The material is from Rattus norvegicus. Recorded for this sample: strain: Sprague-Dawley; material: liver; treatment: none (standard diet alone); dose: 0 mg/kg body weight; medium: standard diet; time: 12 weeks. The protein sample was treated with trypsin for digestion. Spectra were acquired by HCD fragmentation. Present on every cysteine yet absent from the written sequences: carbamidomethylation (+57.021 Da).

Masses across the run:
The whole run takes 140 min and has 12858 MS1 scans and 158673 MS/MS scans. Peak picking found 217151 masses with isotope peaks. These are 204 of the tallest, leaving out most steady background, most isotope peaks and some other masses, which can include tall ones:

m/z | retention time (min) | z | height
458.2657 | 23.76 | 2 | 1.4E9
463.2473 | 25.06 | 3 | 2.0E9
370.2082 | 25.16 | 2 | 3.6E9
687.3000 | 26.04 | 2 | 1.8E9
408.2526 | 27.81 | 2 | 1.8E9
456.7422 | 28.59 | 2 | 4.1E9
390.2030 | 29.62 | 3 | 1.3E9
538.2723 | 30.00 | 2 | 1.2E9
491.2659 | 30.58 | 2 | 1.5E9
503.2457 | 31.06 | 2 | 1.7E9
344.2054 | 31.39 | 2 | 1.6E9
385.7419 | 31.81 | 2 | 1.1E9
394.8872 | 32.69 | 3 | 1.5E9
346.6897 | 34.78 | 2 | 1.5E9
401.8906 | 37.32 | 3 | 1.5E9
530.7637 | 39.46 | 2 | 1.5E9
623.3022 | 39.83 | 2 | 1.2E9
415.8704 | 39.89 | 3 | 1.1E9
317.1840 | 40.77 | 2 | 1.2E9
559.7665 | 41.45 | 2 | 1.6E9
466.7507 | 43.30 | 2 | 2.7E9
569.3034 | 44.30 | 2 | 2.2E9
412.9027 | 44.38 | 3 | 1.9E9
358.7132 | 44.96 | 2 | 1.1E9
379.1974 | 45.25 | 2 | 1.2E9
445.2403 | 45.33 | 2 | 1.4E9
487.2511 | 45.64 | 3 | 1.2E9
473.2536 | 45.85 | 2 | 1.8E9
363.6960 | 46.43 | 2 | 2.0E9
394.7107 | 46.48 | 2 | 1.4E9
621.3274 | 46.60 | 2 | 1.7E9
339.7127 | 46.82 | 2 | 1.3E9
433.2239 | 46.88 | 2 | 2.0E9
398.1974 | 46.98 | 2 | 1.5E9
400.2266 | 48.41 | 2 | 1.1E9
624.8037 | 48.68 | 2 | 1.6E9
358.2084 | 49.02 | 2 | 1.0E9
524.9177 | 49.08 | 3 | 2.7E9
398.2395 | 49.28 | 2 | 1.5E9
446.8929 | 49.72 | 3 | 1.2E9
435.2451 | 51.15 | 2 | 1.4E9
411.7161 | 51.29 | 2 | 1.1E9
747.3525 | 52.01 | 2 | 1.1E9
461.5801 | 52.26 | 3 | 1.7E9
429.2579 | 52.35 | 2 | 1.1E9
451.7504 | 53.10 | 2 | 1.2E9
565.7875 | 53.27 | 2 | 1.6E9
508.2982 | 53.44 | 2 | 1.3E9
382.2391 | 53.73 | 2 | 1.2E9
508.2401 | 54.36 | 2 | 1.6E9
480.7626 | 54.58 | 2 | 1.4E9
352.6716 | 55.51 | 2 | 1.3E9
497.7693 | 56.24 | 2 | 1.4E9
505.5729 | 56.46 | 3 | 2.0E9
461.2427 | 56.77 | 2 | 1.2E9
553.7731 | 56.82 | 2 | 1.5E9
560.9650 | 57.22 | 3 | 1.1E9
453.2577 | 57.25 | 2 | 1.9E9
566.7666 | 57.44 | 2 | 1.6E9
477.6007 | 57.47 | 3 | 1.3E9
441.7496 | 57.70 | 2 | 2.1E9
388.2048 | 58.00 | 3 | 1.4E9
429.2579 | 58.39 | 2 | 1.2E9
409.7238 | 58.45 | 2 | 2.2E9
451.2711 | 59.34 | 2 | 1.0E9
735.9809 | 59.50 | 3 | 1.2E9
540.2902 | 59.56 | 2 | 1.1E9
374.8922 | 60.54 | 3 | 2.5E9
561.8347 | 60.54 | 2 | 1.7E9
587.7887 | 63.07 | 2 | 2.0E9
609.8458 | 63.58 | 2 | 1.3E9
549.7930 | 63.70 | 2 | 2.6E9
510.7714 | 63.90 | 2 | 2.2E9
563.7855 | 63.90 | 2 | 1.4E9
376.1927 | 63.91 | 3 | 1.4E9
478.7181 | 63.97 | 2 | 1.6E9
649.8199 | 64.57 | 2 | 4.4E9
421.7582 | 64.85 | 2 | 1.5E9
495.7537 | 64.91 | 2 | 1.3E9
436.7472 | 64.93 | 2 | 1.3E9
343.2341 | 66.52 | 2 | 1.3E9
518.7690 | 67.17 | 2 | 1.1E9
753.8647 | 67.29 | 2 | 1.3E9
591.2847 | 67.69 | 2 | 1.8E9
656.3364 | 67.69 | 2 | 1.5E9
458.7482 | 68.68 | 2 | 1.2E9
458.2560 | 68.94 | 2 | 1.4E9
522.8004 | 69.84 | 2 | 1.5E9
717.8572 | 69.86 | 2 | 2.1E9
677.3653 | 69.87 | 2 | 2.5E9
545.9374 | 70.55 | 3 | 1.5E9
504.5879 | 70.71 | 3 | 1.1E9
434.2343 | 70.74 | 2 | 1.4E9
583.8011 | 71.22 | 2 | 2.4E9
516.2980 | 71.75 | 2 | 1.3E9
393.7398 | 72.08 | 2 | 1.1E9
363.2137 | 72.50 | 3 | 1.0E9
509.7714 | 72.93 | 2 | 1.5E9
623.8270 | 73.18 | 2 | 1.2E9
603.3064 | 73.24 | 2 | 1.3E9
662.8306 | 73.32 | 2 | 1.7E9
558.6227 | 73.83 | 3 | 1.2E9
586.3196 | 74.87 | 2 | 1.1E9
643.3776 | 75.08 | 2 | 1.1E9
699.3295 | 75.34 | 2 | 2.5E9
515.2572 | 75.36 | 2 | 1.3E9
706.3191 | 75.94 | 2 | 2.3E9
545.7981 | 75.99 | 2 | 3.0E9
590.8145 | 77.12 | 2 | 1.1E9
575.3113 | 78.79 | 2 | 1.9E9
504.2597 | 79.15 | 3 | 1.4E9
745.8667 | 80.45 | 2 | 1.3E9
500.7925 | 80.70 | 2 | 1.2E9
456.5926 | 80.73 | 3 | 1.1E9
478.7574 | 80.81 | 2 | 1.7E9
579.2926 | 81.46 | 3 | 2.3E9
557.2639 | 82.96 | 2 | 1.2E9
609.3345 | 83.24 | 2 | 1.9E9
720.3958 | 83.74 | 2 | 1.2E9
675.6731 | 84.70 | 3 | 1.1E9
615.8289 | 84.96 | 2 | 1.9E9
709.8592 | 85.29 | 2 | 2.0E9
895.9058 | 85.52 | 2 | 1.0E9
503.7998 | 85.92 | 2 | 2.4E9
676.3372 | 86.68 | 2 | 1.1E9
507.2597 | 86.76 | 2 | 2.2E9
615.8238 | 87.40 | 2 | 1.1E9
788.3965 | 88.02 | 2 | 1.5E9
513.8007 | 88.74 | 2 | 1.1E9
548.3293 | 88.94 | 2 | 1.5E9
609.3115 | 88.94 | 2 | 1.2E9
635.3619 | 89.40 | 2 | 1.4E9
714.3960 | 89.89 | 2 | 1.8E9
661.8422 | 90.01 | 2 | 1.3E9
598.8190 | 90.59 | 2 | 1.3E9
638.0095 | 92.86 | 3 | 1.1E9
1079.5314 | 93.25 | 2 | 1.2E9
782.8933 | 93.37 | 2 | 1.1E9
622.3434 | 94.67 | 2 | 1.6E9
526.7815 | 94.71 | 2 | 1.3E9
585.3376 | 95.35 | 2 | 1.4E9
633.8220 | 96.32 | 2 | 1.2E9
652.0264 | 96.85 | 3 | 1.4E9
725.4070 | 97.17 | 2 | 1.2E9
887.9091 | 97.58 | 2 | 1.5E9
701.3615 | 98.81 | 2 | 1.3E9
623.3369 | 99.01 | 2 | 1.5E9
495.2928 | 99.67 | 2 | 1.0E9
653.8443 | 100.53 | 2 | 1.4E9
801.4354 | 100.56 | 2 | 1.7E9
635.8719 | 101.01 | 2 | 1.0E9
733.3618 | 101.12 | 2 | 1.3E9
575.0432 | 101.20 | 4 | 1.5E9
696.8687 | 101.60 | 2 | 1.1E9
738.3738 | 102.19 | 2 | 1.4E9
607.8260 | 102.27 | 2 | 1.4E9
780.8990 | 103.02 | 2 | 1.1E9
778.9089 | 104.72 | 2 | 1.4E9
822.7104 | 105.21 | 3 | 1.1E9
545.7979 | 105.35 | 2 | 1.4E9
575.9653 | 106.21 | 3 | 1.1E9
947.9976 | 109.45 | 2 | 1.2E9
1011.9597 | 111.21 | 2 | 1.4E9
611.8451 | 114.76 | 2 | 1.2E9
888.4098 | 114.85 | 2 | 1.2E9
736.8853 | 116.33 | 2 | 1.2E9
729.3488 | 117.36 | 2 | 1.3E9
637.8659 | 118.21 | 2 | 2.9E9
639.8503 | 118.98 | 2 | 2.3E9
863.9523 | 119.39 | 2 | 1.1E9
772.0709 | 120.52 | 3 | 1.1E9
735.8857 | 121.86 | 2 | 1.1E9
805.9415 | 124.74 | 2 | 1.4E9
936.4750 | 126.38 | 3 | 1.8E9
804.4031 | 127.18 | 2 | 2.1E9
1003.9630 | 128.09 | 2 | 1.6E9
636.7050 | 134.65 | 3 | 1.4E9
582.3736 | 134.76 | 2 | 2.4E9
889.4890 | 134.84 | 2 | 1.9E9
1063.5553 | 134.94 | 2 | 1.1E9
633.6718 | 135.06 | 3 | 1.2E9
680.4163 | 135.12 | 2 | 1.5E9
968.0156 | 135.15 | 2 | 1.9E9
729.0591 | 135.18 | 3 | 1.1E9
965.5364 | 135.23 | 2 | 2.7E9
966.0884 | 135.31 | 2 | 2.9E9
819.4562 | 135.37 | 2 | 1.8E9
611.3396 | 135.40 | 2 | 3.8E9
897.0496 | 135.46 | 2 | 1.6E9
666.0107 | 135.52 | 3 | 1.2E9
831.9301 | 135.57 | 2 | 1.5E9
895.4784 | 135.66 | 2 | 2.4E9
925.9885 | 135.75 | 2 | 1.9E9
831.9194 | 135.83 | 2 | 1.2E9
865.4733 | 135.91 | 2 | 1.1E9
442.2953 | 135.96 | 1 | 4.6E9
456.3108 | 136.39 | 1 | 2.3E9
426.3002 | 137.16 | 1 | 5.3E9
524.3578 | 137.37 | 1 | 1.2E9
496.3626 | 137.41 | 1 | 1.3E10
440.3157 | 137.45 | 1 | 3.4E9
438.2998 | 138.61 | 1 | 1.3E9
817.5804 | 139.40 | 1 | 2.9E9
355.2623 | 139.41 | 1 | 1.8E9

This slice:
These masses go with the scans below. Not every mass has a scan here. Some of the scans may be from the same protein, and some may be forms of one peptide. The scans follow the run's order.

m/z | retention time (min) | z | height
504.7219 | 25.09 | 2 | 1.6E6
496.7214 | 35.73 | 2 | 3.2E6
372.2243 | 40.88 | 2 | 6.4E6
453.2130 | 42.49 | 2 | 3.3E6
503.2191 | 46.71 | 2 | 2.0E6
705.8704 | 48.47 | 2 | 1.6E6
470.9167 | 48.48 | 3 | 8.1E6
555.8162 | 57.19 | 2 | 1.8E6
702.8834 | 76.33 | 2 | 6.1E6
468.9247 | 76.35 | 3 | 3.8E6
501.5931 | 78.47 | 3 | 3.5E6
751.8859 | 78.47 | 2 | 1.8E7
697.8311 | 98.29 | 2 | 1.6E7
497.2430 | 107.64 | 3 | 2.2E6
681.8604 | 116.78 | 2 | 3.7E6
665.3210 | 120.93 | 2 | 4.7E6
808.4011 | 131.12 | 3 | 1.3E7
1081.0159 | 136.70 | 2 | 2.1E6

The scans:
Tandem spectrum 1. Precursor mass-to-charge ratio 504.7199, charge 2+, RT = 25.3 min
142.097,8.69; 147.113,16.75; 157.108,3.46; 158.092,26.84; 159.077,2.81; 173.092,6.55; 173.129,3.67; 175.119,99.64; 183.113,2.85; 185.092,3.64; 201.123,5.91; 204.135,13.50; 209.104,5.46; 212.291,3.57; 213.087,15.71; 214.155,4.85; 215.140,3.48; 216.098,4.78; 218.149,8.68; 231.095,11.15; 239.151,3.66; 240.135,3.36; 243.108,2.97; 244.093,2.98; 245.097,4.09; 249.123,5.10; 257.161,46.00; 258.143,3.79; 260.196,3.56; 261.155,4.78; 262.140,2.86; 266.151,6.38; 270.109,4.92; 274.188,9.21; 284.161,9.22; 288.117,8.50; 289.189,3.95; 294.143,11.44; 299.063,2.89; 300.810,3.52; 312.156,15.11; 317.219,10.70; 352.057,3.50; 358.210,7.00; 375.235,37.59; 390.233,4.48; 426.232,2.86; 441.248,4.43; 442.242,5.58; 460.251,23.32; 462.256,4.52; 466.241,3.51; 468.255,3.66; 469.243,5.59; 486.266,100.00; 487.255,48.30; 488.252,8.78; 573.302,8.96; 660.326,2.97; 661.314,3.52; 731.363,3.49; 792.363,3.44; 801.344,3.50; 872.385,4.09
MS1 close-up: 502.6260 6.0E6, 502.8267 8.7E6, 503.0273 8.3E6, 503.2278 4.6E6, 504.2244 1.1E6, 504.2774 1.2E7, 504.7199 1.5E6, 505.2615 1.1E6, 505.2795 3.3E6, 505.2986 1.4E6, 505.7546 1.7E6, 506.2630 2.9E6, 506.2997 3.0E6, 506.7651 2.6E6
Labelled peaks: [(175.119, "y1"), (661.314, "y5"), (157.108, "y1-H2O"), (158.092, "y1-NH3"), (173.092, "a2")]
Peptide call: AEM[Oxidation]EEVER
Estimated confidence: 85%

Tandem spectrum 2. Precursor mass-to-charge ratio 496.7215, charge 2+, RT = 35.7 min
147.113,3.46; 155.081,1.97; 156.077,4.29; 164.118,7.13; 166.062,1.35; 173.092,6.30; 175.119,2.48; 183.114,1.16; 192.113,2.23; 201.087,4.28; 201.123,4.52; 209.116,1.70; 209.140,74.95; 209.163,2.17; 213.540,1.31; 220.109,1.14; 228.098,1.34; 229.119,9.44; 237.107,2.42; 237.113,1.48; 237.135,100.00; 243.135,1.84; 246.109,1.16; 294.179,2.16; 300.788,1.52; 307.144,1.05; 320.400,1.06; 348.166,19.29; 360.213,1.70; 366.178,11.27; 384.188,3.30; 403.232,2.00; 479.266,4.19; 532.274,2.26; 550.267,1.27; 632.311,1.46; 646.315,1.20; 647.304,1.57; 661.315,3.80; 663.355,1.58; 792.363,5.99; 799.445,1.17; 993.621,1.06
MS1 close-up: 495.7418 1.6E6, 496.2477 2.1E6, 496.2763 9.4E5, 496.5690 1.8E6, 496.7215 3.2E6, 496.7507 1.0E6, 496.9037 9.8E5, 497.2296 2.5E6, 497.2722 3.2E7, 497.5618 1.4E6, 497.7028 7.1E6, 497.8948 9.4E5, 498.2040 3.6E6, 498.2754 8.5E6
Labelled peaks: [(175.119, "y1"), (403.232, "y3"), (532.274, "y4"), (661.315, "y5"), (792.363, "y6"), (201.087, "b2"), (173.092, "a2")]
Peptide call: AEMEEVER
Estimated confidence: 90%

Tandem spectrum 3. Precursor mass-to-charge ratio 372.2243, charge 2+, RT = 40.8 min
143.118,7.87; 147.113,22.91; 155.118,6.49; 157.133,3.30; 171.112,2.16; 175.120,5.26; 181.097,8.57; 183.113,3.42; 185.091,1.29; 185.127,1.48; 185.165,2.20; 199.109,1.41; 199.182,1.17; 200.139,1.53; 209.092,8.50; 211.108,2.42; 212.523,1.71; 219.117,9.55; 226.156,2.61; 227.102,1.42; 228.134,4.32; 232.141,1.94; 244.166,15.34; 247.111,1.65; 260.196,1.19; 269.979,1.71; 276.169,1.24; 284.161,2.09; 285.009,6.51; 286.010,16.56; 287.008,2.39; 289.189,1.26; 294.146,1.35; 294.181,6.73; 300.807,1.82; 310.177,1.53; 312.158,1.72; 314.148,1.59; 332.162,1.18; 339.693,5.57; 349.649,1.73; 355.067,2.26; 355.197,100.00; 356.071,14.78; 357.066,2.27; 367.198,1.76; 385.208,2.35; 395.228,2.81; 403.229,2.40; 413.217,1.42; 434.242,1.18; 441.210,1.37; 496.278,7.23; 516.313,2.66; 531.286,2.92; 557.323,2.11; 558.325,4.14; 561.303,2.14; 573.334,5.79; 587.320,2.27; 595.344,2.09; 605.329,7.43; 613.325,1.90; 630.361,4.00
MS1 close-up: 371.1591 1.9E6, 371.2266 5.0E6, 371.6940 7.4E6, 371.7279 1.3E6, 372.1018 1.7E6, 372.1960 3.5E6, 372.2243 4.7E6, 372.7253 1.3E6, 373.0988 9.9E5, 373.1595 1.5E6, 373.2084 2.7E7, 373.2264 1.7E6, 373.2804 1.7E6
Labelled peaks: [(147.113, "y1"), (289.189, "y3"), (403.229, "y4"), (516.313, "y5"), (630.361, "y6"), (228.134, "b2"), (613.325, "y6-NH3"), (211.108, "b2-NH3"), (200.139, "a2")]
Peptide call: LNINAAK
Estimated confidence: 75%

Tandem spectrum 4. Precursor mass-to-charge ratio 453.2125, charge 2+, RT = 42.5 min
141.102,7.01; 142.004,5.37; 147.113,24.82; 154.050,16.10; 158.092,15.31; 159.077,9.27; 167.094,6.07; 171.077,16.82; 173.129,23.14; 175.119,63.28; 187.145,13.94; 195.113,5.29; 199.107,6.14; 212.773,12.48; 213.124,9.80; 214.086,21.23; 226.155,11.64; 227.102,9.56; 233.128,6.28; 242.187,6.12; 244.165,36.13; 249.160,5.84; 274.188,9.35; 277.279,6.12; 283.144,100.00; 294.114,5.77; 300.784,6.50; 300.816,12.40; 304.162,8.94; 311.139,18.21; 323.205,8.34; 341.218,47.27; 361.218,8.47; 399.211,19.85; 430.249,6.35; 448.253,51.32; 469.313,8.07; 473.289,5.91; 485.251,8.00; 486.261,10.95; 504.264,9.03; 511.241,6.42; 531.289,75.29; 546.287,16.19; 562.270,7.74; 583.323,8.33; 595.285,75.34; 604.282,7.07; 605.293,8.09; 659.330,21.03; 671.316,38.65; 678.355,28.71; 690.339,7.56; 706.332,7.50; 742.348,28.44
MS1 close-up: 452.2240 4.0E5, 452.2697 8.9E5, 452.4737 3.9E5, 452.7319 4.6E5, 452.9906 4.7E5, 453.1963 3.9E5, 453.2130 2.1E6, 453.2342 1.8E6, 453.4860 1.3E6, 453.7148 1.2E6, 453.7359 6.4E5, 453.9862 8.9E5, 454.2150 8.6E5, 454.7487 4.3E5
Labelled peaks: [(175.119, "y1"), (274.188, "y2"), (361.218, "y3"), (448.253, "y4"), (595.285, "y5"), (742.348, "y6"), (311.139, "b2"), (158.092, "y1-NH3"), (430.249, "y4-H2O"), (531.289, "y5-CH4SO"), (678.355, "y6-CH4SO"), (283.144, "a2")]
Peptide call: YFM[Oxidation]SSVR
Estimated confidence: 99%

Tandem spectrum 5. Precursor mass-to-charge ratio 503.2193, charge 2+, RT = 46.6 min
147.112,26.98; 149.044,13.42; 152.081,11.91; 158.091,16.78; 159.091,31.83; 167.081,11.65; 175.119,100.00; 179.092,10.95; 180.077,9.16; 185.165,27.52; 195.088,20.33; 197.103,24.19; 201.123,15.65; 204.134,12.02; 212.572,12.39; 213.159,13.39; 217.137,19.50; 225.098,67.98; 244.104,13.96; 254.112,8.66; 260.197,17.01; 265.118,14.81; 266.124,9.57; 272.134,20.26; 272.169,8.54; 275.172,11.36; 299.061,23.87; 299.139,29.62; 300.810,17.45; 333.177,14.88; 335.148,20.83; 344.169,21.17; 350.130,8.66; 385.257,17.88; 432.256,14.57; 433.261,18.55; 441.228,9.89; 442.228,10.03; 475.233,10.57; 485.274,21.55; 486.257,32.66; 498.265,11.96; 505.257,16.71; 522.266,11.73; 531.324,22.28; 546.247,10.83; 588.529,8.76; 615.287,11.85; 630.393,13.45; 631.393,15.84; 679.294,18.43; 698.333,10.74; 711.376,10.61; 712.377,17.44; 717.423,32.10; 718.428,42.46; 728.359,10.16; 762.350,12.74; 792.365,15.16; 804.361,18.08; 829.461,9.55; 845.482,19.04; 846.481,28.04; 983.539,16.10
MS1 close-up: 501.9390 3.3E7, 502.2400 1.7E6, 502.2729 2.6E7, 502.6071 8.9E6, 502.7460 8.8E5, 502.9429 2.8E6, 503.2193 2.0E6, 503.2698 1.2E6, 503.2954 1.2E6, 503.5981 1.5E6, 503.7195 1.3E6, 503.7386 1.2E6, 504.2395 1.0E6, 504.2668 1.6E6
Labelled peaks: no ion series assigned
Peptide call: none found

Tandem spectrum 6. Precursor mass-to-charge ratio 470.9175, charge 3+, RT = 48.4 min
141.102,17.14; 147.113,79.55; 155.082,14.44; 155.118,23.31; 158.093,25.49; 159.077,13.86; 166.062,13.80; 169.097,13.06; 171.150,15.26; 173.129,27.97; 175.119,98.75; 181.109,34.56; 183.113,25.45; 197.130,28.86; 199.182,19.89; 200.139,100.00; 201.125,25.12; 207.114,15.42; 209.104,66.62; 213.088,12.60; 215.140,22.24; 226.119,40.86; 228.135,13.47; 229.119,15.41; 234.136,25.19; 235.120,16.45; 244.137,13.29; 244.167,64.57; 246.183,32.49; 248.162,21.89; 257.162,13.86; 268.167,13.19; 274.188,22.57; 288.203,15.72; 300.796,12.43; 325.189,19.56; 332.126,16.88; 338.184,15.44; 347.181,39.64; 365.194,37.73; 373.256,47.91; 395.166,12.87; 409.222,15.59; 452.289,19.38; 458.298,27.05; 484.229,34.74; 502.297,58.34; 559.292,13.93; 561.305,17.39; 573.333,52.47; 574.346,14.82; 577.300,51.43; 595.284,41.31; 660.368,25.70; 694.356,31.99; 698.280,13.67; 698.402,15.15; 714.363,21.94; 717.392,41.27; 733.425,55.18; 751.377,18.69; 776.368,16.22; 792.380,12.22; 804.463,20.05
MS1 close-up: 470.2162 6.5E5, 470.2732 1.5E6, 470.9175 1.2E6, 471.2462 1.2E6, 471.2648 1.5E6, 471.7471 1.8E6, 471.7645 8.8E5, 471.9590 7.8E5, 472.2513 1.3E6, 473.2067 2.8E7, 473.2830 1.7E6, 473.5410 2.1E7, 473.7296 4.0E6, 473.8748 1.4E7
Labelled peaks: [(175.119, "y1"), (274.188, "y2"), (373.256, "y3"), (502.297, "y4"), (573.333, "y5"), (660.368, "y6"), (717.392, "y7"), (201.125, "b2"), (338.184, "b3"), (409.222, "b4"), (595.284, "b6"), (694.356, "b7"), (751.377, "b8"), (158.093, "y1-NH3"), (257.162, "y2-NH3"), (183.113, "b2-H2O"), (173.129, "a2"), (365.194, "internal VHAG"), (395.166, "internal HAGE")]
Peptide call: TVHAGEVGSAEVVR
Estimated confidence: 99%

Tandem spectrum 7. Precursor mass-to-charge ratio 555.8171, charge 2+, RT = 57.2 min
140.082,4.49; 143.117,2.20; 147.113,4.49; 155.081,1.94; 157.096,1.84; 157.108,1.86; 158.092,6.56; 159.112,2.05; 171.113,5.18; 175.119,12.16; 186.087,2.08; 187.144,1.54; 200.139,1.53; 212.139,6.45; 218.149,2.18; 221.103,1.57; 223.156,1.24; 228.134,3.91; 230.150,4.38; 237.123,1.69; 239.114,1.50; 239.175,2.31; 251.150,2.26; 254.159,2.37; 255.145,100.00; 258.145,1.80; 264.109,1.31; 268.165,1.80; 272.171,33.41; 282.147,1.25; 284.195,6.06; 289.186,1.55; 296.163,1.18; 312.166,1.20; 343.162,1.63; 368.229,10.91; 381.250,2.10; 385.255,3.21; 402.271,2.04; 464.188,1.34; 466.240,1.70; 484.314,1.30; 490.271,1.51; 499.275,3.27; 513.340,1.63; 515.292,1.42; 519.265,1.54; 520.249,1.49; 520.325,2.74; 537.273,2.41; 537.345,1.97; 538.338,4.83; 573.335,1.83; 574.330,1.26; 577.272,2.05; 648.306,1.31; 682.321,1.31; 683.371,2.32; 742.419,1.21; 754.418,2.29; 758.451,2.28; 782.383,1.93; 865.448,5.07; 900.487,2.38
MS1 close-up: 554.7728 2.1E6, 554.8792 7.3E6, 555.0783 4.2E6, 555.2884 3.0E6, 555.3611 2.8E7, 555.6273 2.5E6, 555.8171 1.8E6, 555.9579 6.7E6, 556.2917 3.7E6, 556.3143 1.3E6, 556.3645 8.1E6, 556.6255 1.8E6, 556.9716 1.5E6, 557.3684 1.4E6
Labelled peaks: [(175.119, "y1"), (515.292, "y5"), (742.419, "y7"), (900.487, "y9"), (499.275, "y10²⁺"), (268.165, "b3"), (683.371, "b7"), (157.108, "y1-H2O"), (158.092, "y1-NH3"), (490.271, "y10-H2O²⁺")]
Peptide call: IPGTQVSPGVR
Estimated confidence: 90%

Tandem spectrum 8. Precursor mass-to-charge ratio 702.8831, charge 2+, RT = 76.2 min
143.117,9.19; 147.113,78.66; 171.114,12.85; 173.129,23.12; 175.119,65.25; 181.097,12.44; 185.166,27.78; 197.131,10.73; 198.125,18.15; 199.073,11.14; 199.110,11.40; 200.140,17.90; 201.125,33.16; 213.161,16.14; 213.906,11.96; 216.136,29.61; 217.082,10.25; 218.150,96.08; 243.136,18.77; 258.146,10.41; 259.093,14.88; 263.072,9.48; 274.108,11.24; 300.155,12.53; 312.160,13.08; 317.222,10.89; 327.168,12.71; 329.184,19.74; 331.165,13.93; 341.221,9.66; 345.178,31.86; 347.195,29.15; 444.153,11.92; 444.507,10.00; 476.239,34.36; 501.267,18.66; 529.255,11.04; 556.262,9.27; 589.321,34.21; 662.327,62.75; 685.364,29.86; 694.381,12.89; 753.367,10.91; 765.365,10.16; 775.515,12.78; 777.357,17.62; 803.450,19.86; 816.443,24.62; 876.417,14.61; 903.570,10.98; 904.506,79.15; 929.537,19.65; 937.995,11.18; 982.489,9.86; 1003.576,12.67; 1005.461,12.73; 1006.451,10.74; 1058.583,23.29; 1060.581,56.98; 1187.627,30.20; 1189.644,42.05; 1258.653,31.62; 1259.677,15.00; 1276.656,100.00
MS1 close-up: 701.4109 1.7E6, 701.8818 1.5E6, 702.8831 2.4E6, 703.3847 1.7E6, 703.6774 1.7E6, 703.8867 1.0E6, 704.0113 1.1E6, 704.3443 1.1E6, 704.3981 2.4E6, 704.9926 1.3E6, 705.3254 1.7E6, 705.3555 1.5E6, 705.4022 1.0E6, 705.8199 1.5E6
Labelled peaks: [(147.113, "y1"), (218.150, "y2"), (347.195, "y3"), (476.239, "y4"), (589.321, "y5"), (803.450, "y7"), (904.506, "y8"), (1003.576, "y9"), (1060.581, "y10"), (1189.644, "y11"), (1276.656, "y12"), (216.136, "b2"), (345.178, "b3"), (501.267, "b5"), (816.443, "b8"), (929.537, "b9"), (1058.583, "b10"), (1187.627, "b11"), (1258.653, "b12"), (200.140, "y2-H2O"), (201.125, "y2-NH3"), (329.184, "y3-H2O"), (198.125, "b2-H2O"), (199.110, "b2-NH3"), (327.168, "b3-H2O"), (685.364, "b7-H2O"), (694.381, "p-NH3²⁺"), (199.073, "internal SE-H2O"), (217.082, "internal SE"), (243.136, "internal LE"), (258.146, "internal GVT"), (259.093, "internal EE")]
Peptide call: KSEGVTTILEEAK
Estimated confidence: 99%

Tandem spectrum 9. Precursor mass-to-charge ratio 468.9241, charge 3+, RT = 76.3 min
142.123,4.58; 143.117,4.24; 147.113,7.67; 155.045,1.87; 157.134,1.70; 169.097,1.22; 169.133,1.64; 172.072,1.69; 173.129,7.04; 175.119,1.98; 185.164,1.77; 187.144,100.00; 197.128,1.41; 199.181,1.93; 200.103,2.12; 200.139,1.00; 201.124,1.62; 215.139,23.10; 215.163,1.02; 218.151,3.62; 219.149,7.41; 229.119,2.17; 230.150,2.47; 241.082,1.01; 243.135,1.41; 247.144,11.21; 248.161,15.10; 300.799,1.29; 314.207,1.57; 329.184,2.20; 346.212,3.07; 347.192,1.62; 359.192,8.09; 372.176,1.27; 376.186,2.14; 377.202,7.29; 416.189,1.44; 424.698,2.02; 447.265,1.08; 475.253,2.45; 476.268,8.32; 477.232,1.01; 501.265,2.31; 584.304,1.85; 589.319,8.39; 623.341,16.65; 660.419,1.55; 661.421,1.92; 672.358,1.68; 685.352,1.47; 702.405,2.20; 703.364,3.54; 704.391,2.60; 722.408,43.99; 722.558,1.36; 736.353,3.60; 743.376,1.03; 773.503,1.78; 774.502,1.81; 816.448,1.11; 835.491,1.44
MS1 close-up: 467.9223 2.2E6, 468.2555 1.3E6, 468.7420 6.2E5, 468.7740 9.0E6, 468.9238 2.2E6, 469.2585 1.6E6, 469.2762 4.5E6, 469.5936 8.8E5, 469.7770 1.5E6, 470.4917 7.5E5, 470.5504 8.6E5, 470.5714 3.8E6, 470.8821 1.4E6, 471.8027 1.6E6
The same neutral mass as scan 8, at another charge and at about the same time. Shared peaks include scan 8's b5, b8, y1, y2, y3 and y5.
Labelled peaks: [(147.113, "y1"), (218.151, "y2"), (347.192, "y3"), (589.319, "y5"), (702.405, "y6"), (501.265, "b5"), (703.364, "b7"), (816.448, "b8"), (200.139, "y2-H2O"), (201.124, "y2-NH3"), (329.184, "y3-H2O"), (584.304, "b6-H2O"), (685.352, "b7-H2O")]
Peptide call: KSEGVTTILEEAK
Estimated confidence: 90%
Probable co-eluting peptide: TIVFVETK (2+, m/z 468.77): b2 215.139, y2 248.161, b3 314.207, y3 377.202, y5 623.341, y6 722.408, y7 835.491

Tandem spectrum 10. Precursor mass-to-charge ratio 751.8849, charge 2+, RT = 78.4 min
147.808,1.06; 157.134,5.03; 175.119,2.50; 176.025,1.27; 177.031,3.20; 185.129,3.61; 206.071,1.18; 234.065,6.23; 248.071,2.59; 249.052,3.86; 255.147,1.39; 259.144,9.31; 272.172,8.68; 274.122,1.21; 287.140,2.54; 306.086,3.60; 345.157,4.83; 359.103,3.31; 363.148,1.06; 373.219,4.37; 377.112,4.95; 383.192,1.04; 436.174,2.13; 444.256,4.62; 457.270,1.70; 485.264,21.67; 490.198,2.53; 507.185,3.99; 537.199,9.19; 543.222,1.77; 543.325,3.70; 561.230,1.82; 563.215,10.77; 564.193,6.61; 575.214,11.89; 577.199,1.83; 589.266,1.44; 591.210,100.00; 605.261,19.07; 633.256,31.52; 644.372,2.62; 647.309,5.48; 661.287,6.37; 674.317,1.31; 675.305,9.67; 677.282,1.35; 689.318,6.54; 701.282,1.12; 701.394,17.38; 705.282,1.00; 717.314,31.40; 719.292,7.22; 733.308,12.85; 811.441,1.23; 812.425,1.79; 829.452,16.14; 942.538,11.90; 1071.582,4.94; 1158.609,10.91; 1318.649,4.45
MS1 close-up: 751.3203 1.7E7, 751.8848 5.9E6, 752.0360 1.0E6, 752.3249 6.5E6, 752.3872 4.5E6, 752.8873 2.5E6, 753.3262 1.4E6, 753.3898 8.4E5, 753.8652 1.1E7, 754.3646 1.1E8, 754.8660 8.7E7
Labelled peaks: [(175.119, "y1"), (272.172, "y2"), (373.219, "y3"), (444.256, "y4"), (543.325, "y5"), (644.372, "y6"), (701.394, "y7"), (829.452, "y8"), (942.538, "y9"), (1071.582, "y10"), (1158.609, "y11"), (1318.649, "y12"), (185.129, "b2"), (345.157, "b3"), (561.230, "b5"), (674.317, "b6"), (255.147, "y2-NH3"), (811.441, "y8-H2O"), (812.425, "y8-NH3"), (543.222, "b5-H2O"), (157.134, "a2"), (359.103, "internal CSE-H2O"), (377.112, "internal CSE"), (490.198, "internal LCSE")]
Peptide call: ALCSELQGTVATPR
Estimated confidence: 99%

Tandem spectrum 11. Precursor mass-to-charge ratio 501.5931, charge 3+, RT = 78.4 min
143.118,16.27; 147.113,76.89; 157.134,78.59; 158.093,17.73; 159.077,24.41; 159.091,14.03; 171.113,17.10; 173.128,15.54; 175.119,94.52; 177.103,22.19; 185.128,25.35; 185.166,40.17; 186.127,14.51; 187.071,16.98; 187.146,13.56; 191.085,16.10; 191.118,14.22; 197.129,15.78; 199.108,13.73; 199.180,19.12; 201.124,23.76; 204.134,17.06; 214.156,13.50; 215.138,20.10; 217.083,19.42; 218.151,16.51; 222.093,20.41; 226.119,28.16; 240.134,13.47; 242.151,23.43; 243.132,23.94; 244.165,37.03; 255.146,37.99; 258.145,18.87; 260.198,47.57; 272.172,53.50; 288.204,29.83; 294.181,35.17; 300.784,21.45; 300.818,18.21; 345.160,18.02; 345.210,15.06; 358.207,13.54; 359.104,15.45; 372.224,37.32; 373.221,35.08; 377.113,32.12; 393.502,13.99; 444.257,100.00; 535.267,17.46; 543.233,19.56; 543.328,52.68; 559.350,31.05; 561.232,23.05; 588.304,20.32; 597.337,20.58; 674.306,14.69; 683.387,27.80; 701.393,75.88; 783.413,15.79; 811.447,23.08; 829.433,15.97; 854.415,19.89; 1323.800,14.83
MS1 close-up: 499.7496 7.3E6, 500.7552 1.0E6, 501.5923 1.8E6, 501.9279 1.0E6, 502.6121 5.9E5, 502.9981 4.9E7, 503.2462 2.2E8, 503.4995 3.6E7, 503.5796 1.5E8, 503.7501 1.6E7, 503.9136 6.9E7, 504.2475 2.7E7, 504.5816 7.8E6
The same neutral mass as scan 10, at another charge and at about the same time. Recurring here: that scan's b3, b5, y1, y2, y3, y4, y5 and y7.
Labelled peaks: [(175.119, "y1"), (272.172, "y2"), (373.221, "y3"), (444.257, "y4"), (543.328, "y5"), (701.393, "y7"), (185.128, "b2"), (345.160, "b3"), (561.232, "b5"), (158.093, "y1-NH3"), (255.146, "y2-NH3"), (683.387, "y7-H2O"), (811.447, "y8-H2O"), (157.134, "a2"), (240.134, "internal GTV-H2O"), (258.145, "internal GTV"), (359.104, "internal CSE-H2O"), (377.113, "internal CSE")]
Peptide call: ALCSELQGTVATPR
Estimated confidence: 99%

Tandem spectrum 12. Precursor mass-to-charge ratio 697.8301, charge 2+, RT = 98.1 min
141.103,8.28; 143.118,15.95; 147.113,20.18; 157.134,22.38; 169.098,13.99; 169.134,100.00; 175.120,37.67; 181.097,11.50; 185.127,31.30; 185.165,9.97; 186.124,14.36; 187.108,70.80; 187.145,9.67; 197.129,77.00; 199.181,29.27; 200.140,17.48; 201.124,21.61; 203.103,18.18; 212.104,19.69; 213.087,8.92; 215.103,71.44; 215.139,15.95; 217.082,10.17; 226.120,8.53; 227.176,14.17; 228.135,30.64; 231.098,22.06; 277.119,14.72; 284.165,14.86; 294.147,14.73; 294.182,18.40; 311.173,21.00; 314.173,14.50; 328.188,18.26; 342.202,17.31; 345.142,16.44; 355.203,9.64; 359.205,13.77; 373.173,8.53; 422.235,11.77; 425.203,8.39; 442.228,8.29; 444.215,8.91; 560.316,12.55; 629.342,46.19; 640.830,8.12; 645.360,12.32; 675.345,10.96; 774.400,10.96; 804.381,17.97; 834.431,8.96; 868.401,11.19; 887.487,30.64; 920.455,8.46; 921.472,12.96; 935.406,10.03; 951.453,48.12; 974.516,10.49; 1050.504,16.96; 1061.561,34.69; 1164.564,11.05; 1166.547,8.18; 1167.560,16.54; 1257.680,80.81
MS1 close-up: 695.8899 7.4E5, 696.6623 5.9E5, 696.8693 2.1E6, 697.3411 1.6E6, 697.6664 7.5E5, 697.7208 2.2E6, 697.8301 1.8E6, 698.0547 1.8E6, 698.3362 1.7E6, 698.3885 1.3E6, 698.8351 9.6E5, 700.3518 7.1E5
Labelled peaks: [(175.120, "y1"), (560.316, "y5"), (675.345, "y6"), (804.381, "y7"), (951.453, "y8"), (1164.564, "y10"), (231.098, "b2"), (345.142, "b3"), (444.215, "b4"), (213.087, "b2-H2O"), (203.103, "a2")]
Peptide call: TENVFEDLTGNR
Estimated confidence: 99%

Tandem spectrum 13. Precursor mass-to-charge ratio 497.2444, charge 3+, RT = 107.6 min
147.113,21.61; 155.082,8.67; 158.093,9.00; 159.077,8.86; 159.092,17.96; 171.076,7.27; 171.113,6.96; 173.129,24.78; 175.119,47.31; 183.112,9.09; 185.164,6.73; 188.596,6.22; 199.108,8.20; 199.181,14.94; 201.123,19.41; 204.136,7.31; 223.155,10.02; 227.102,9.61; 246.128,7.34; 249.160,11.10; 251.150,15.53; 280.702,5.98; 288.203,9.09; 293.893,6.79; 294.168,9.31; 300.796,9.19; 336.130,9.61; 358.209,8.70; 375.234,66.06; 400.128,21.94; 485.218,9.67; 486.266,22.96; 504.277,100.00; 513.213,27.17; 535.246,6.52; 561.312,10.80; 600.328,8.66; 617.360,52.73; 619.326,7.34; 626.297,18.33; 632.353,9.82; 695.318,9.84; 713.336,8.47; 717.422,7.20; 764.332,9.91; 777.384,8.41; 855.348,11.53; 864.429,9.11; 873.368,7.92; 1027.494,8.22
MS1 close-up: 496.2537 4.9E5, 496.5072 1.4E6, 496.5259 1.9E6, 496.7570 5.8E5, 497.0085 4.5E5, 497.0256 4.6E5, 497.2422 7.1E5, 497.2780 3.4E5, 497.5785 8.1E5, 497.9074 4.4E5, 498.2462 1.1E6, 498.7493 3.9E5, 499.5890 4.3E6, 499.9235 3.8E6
Labelled peaks: [(175.119, "y1"), (288.203, "y2"), (375.234, "y3"), (504.277, "y4"), (617.360, "y5"), (864.429, "y7"), (400.128, "b3"), (513.213, "b4"), (626.297, "b5"), (158.093, "y1-NH3"), (358.209, "y3-NH3"), (486.266, "y4-H2O"), (336.130, "b3-CH4SO"), (695.318, "b6-H2O"), (855.348, "b7-H2O"), (485.218, "a4"), (173.129, "internal LS-CO"), (183.112, "internal LS-H2O"), (201.123, "internal LS"), (223.155, "internal HL-CO"), (251.150, "internal HL")]
Peptide call: DM[Oxidation]HLLSCLESLR
Estimated confidence: 99%

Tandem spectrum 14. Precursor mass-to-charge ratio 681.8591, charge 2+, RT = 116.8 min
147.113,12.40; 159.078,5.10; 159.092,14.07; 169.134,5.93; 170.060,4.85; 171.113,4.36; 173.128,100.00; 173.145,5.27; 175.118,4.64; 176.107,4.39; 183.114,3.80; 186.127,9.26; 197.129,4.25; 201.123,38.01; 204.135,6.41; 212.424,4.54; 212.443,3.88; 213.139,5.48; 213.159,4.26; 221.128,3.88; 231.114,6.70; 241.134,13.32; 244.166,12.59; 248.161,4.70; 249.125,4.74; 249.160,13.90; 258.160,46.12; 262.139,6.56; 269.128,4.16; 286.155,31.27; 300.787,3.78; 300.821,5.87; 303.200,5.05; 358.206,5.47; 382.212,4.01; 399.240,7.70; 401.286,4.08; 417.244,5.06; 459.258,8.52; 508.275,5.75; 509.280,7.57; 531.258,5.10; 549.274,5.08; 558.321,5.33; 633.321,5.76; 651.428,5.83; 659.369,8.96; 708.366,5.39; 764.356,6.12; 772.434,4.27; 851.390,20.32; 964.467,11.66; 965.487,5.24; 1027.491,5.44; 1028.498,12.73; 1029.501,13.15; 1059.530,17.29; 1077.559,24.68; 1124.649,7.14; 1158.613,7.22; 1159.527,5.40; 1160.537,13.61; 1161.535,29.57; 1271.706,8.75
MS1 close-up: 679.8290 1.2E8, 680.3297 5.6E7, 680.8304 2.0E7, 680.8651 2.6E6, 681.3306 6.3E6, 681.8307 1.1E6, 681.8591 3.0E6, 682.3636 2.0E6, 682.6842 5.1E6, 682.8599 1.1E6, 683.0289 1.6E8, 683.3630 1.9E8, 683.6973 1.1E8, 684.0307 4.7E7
Labelled peaks: [(147.113, "y1"), (204.135, "y2"), (303.200, "y3"), (417.244, "y4"), (633.321, "y6"), (764.356, "y7"), (851.390, "y8"), (964.467, "y9"), (1077.559, "y10"), (286.155, "b2"), (399.240, "b3"), (1158.613, "y11-H2O"), (258.160, "a2"), (159.092, "immonium W")]
Peptide call: WVLLSMSENVGK
Estimated confidence: 99%

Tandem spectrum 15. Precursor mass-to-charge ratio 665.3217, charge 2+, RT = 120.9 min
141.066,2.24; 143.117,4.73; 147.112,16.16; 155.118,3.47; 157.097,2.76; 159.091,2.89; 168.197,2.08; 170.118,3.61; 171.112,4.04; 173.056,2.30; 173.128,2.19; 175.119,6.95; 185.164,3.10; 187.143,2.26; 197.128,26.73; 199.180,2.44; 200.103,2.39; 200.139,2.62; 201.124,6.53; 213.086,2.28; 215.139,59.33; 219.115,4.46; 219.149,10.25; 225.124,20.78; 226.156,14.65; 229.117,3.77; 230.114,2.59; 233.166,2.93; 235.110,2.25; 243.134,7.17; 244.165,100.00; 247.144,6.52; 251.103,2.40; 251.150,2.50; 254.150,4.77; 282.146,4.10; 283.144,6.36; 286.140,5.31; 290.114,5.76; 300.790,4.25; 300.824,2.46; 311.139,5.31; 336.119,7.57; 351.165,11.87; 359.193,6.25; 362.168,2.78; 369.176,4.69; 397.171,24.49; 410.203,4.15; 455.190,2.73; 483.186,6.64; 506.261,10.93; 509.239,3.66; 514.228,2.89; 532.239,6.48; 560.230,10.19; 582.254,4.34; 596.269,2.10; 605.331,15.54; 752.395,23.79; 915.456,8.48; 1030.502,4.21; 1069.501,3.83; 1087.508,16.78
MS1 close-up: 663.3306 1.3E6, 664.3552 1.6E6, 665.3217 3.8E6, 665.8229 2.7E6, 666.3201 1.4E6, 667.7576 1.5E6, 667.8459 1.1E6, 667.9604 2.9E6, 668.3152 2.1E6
Labelled peaks: [(147.112, "y1"), (244.165, "y2"), (359.193, "y3"), (506.261, "y4"), (605.331, "y5"), (752.395, "y6"), (915.456, "y7"), (1087.508, "y9"), (243.134, "b2"), (226.156, "y2-H2O"), (1069.501, "y9-H2O"), (225.124, "b2-H2O"), (282.146, "b3-H2O"), (397.171, "b4-H2O"), (560.230, "b5-H2O"), (215.139, "a2"), (143.117, "internal LG-CO"), (171.112, "internal LG"), (173.056, "internal GD"), (213.086, "internal DP"), (219.149, "internal FV-CO"), (247.144, "internal FV"), (283.144, "internal YF-CO"), (286.140, "internal LGD"), (311.139, "internal YF"), (336.119, "internal GDY"), (362.168, "internal VFD"), (483.186, "internal GDYF"), (509.239, "internal FVFD")]
Peptide call: ELGDYFVFDPK
Estimated confidence: 99%

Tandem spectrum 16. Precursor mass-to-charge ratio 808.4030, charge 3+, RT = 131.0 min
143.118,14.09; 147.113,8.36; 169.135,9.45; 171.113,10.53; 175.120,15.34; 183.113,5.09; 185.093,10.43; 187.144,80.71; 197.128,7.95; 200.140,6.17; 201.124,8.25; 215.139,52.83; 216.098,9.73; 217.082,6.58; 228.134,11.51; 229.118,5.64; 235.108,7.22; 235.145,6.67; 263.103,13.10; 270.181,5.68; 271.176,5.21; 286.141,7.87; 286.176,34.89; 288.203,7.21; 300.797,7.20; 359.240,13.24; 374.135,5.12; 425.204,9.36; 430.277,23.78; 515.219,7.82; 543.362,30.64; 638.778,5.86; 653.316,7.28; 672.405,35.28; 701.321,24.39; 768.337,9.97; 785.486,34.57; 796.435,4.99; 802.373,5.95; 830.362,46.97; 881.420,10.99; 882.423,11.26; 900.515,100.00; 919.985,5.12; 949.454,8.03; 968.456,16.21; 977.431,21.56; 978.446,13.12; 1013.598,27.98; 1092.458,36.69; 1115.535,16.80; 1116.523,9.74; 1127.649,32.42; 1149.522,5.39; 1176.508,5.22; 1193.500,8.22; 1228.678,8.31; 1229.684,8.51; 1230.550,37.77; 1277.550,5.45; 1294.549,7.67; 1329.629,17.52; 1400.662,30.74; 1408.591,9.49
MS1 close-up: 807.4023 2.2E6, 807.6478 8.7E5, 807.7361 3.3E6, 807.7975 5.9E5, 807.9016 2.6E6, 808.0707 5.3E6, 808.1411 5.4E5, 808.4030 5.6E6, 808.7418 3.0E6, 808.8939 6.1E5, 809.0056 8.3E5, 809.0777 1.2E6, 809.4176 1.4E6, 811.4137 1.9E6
Labelled peaks: [(175.120, "y1"), (288.203, "y2"), (359.240, "y3"), (430.277, "y4"), (543.362, "y5"), (672.405, "y6"), (785.486, "y7"), (900.515, "y8"), (1013.598, "y9"), (1127.649, "y10"), (1228.678, "y11"), (515.219, "b5"), (701.321, "b7"), (830.362, "b8"), (977.431, "b9"), (1092.458, "b10"), (1193.500, "b11"), (1294.549, "b12"), (1408.591, "b13"), (271.176, "y2-NH3"), (638.778, "b12-H2O²⁺"), (1115.535, "b21-NH3²⁺"), (802.373, "a8"), (200.140, "internal NI-CO"), (201.124, "internal VE-CO"), (216.098, "internal TN"), (217.082, "internal ES"), (228.134, "internal NI"), (229.118, "internal VE"), (235.108, "internal FD-CO"), (263.103, "internal FD"), (1229.684, "y11 13C")]
Peptide call: GDRGESVEFDTTNIDLEIAALR picked at isotope +2
Estimated confidence: 99%

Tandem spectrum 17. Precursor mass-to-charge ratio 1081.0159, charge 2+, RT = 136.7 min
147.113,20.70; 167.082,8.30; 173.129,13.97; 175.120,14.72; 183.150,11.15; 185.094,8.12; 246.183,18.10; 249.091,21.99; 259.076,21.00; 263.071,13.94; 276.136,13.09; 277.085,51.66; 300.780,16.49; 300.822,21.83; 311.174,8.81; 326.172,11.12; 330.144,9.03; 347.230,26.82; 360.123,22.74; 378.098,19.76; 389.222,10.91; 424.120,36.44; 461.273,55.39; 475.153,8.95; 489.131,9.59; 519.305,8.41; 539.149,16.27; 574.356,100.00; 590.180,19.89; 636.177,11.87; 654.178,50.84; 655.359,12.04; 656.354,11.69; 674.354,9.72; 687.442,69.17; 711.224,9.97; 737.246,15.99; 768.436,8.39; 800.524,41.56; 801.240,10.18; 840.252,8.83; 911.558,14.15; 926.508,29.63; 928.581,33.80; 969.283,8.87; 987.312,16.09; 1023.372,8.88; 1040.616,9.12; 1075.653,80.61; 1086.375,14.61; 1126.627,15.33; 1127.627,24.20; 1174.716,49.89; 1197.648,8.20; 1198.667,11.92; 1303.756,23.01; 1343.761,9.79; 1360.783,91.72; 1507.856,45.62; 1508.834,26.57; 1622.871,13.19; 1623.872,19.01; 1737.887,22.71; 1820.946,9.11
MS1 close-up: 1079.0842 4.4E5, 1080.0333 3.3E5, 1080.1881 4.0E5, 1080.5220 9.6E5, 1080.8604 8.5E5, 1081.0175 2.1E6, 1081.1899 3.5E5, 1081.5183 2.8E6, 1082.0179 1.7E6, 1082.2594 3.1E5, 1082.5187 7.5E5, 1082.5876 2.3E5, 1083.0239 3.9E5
Labelled peaks: [(147.113, "y1"), (246.183, "y2"), (347.230, "y3"), (461.273, "y4"), (574.356, "y5"), (687.442, "y6"), (800.524, "y7"), (928.581, "y8"), (1075.653, "y9"), (1174.716, "y10"), (1303.756, "y11"), (1360.783, "y12"), (1507.856, "y13"), (1622.871, "y14"), (1737.887, "y15"), (277.085, "b2"), (424.120, "b3"), (539.149, "b4"), (654.178, "b5"), (801.240, "b6"), (987.312, "b8"), (1086.375, "b9"), (911.558, "y8-NH3"), (1343.761, "y12-NH3"), (1820.946, "y16-CH4SO"), (259.076, "b2-H2O"), (360.123, "b3-CH4SO"), (475.153, "b4-CH4SO"), (590.180, "b5-CH4SO"), (737.246, "b6-CH4SO"), (840.252, "b7-H2O"), (969.283, "b8-H2O"), (249.091, "a2"), (263.071, "internal M[Oxidation]D"), (276.136, "internal FQ"), (378.098, "internal M[Oxidation]DD"), (1623.872, "y14 13C")]
Peptide call: M[Oxidation]EM[Oxidation]DDFGEVFQIILNTVK
Estimated confidence: 99%

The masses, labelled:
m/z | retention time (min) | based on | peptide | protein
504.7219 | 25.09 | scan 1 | AEM[Oxidation]EEVER | Diaph1
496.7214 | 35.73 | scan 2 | AEMEEVER | Diaph1
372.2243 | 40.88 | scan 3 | LNINAAK (uncertain) | Ada, if the peptide is right
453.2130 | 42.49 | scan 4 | YFM[Oxidation]SSVR | Mbl2
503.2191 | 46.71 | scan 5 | not assigned | -
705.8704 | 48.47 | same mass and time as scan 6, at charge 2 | TVHAGEVGSAEVVR | Ada
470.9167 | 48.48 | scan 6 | TVHAGEVGSAEVVR | Ada
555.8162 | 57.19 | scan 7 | IPGTQVSPGVR | Itgal
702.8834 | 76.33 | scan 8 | KSEGVTTILEEAK | Diaph1
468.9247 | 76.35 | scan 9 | KSEGVTTILEEAK | Diaph1
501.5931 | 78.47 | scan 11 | ALCSELQGTVATPR | Mbl2
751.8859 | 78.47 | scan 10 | ALCSELQGTVATPR | Mbl2
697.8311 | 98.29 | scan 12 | TENVFEDLTGNR | Mbl2
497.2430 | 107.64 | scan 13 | DM[Oxidation]HLLSCLESLR | Diaph1
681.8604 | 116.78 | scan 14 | WVLLSMSENVGK | Mbl2
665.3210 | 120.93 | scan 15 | ELGDYFVFDPK | Diaph1
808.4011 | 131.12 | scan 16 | GDRGESVEFDTTNIDLEIAALR picked at isotope +2 | Mbl2
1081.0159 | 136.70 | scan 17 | M[Oxidation]EM[Oxidation]DDFGEVFQIILNTVK | Diaph1

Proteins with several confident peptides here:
- Scans 1, 2, 8, 9, 13, 15 and 17: 5 peptides of Protein diaphanous homolog 1 (Diaph1, F1M775). These scans cover residues 158-169, 287-294, 385-402, 1110-1120 and 1246-1258 of its 1265 residues.
- Scans 4, 10, 11, 12, 14 and 16: 5 peptides of Mannose-binding protein C (Mbl2, P08661). These scans cover residues 91-112, 121-132, 134-140, 149-162 and 187-198 of its 244 residues.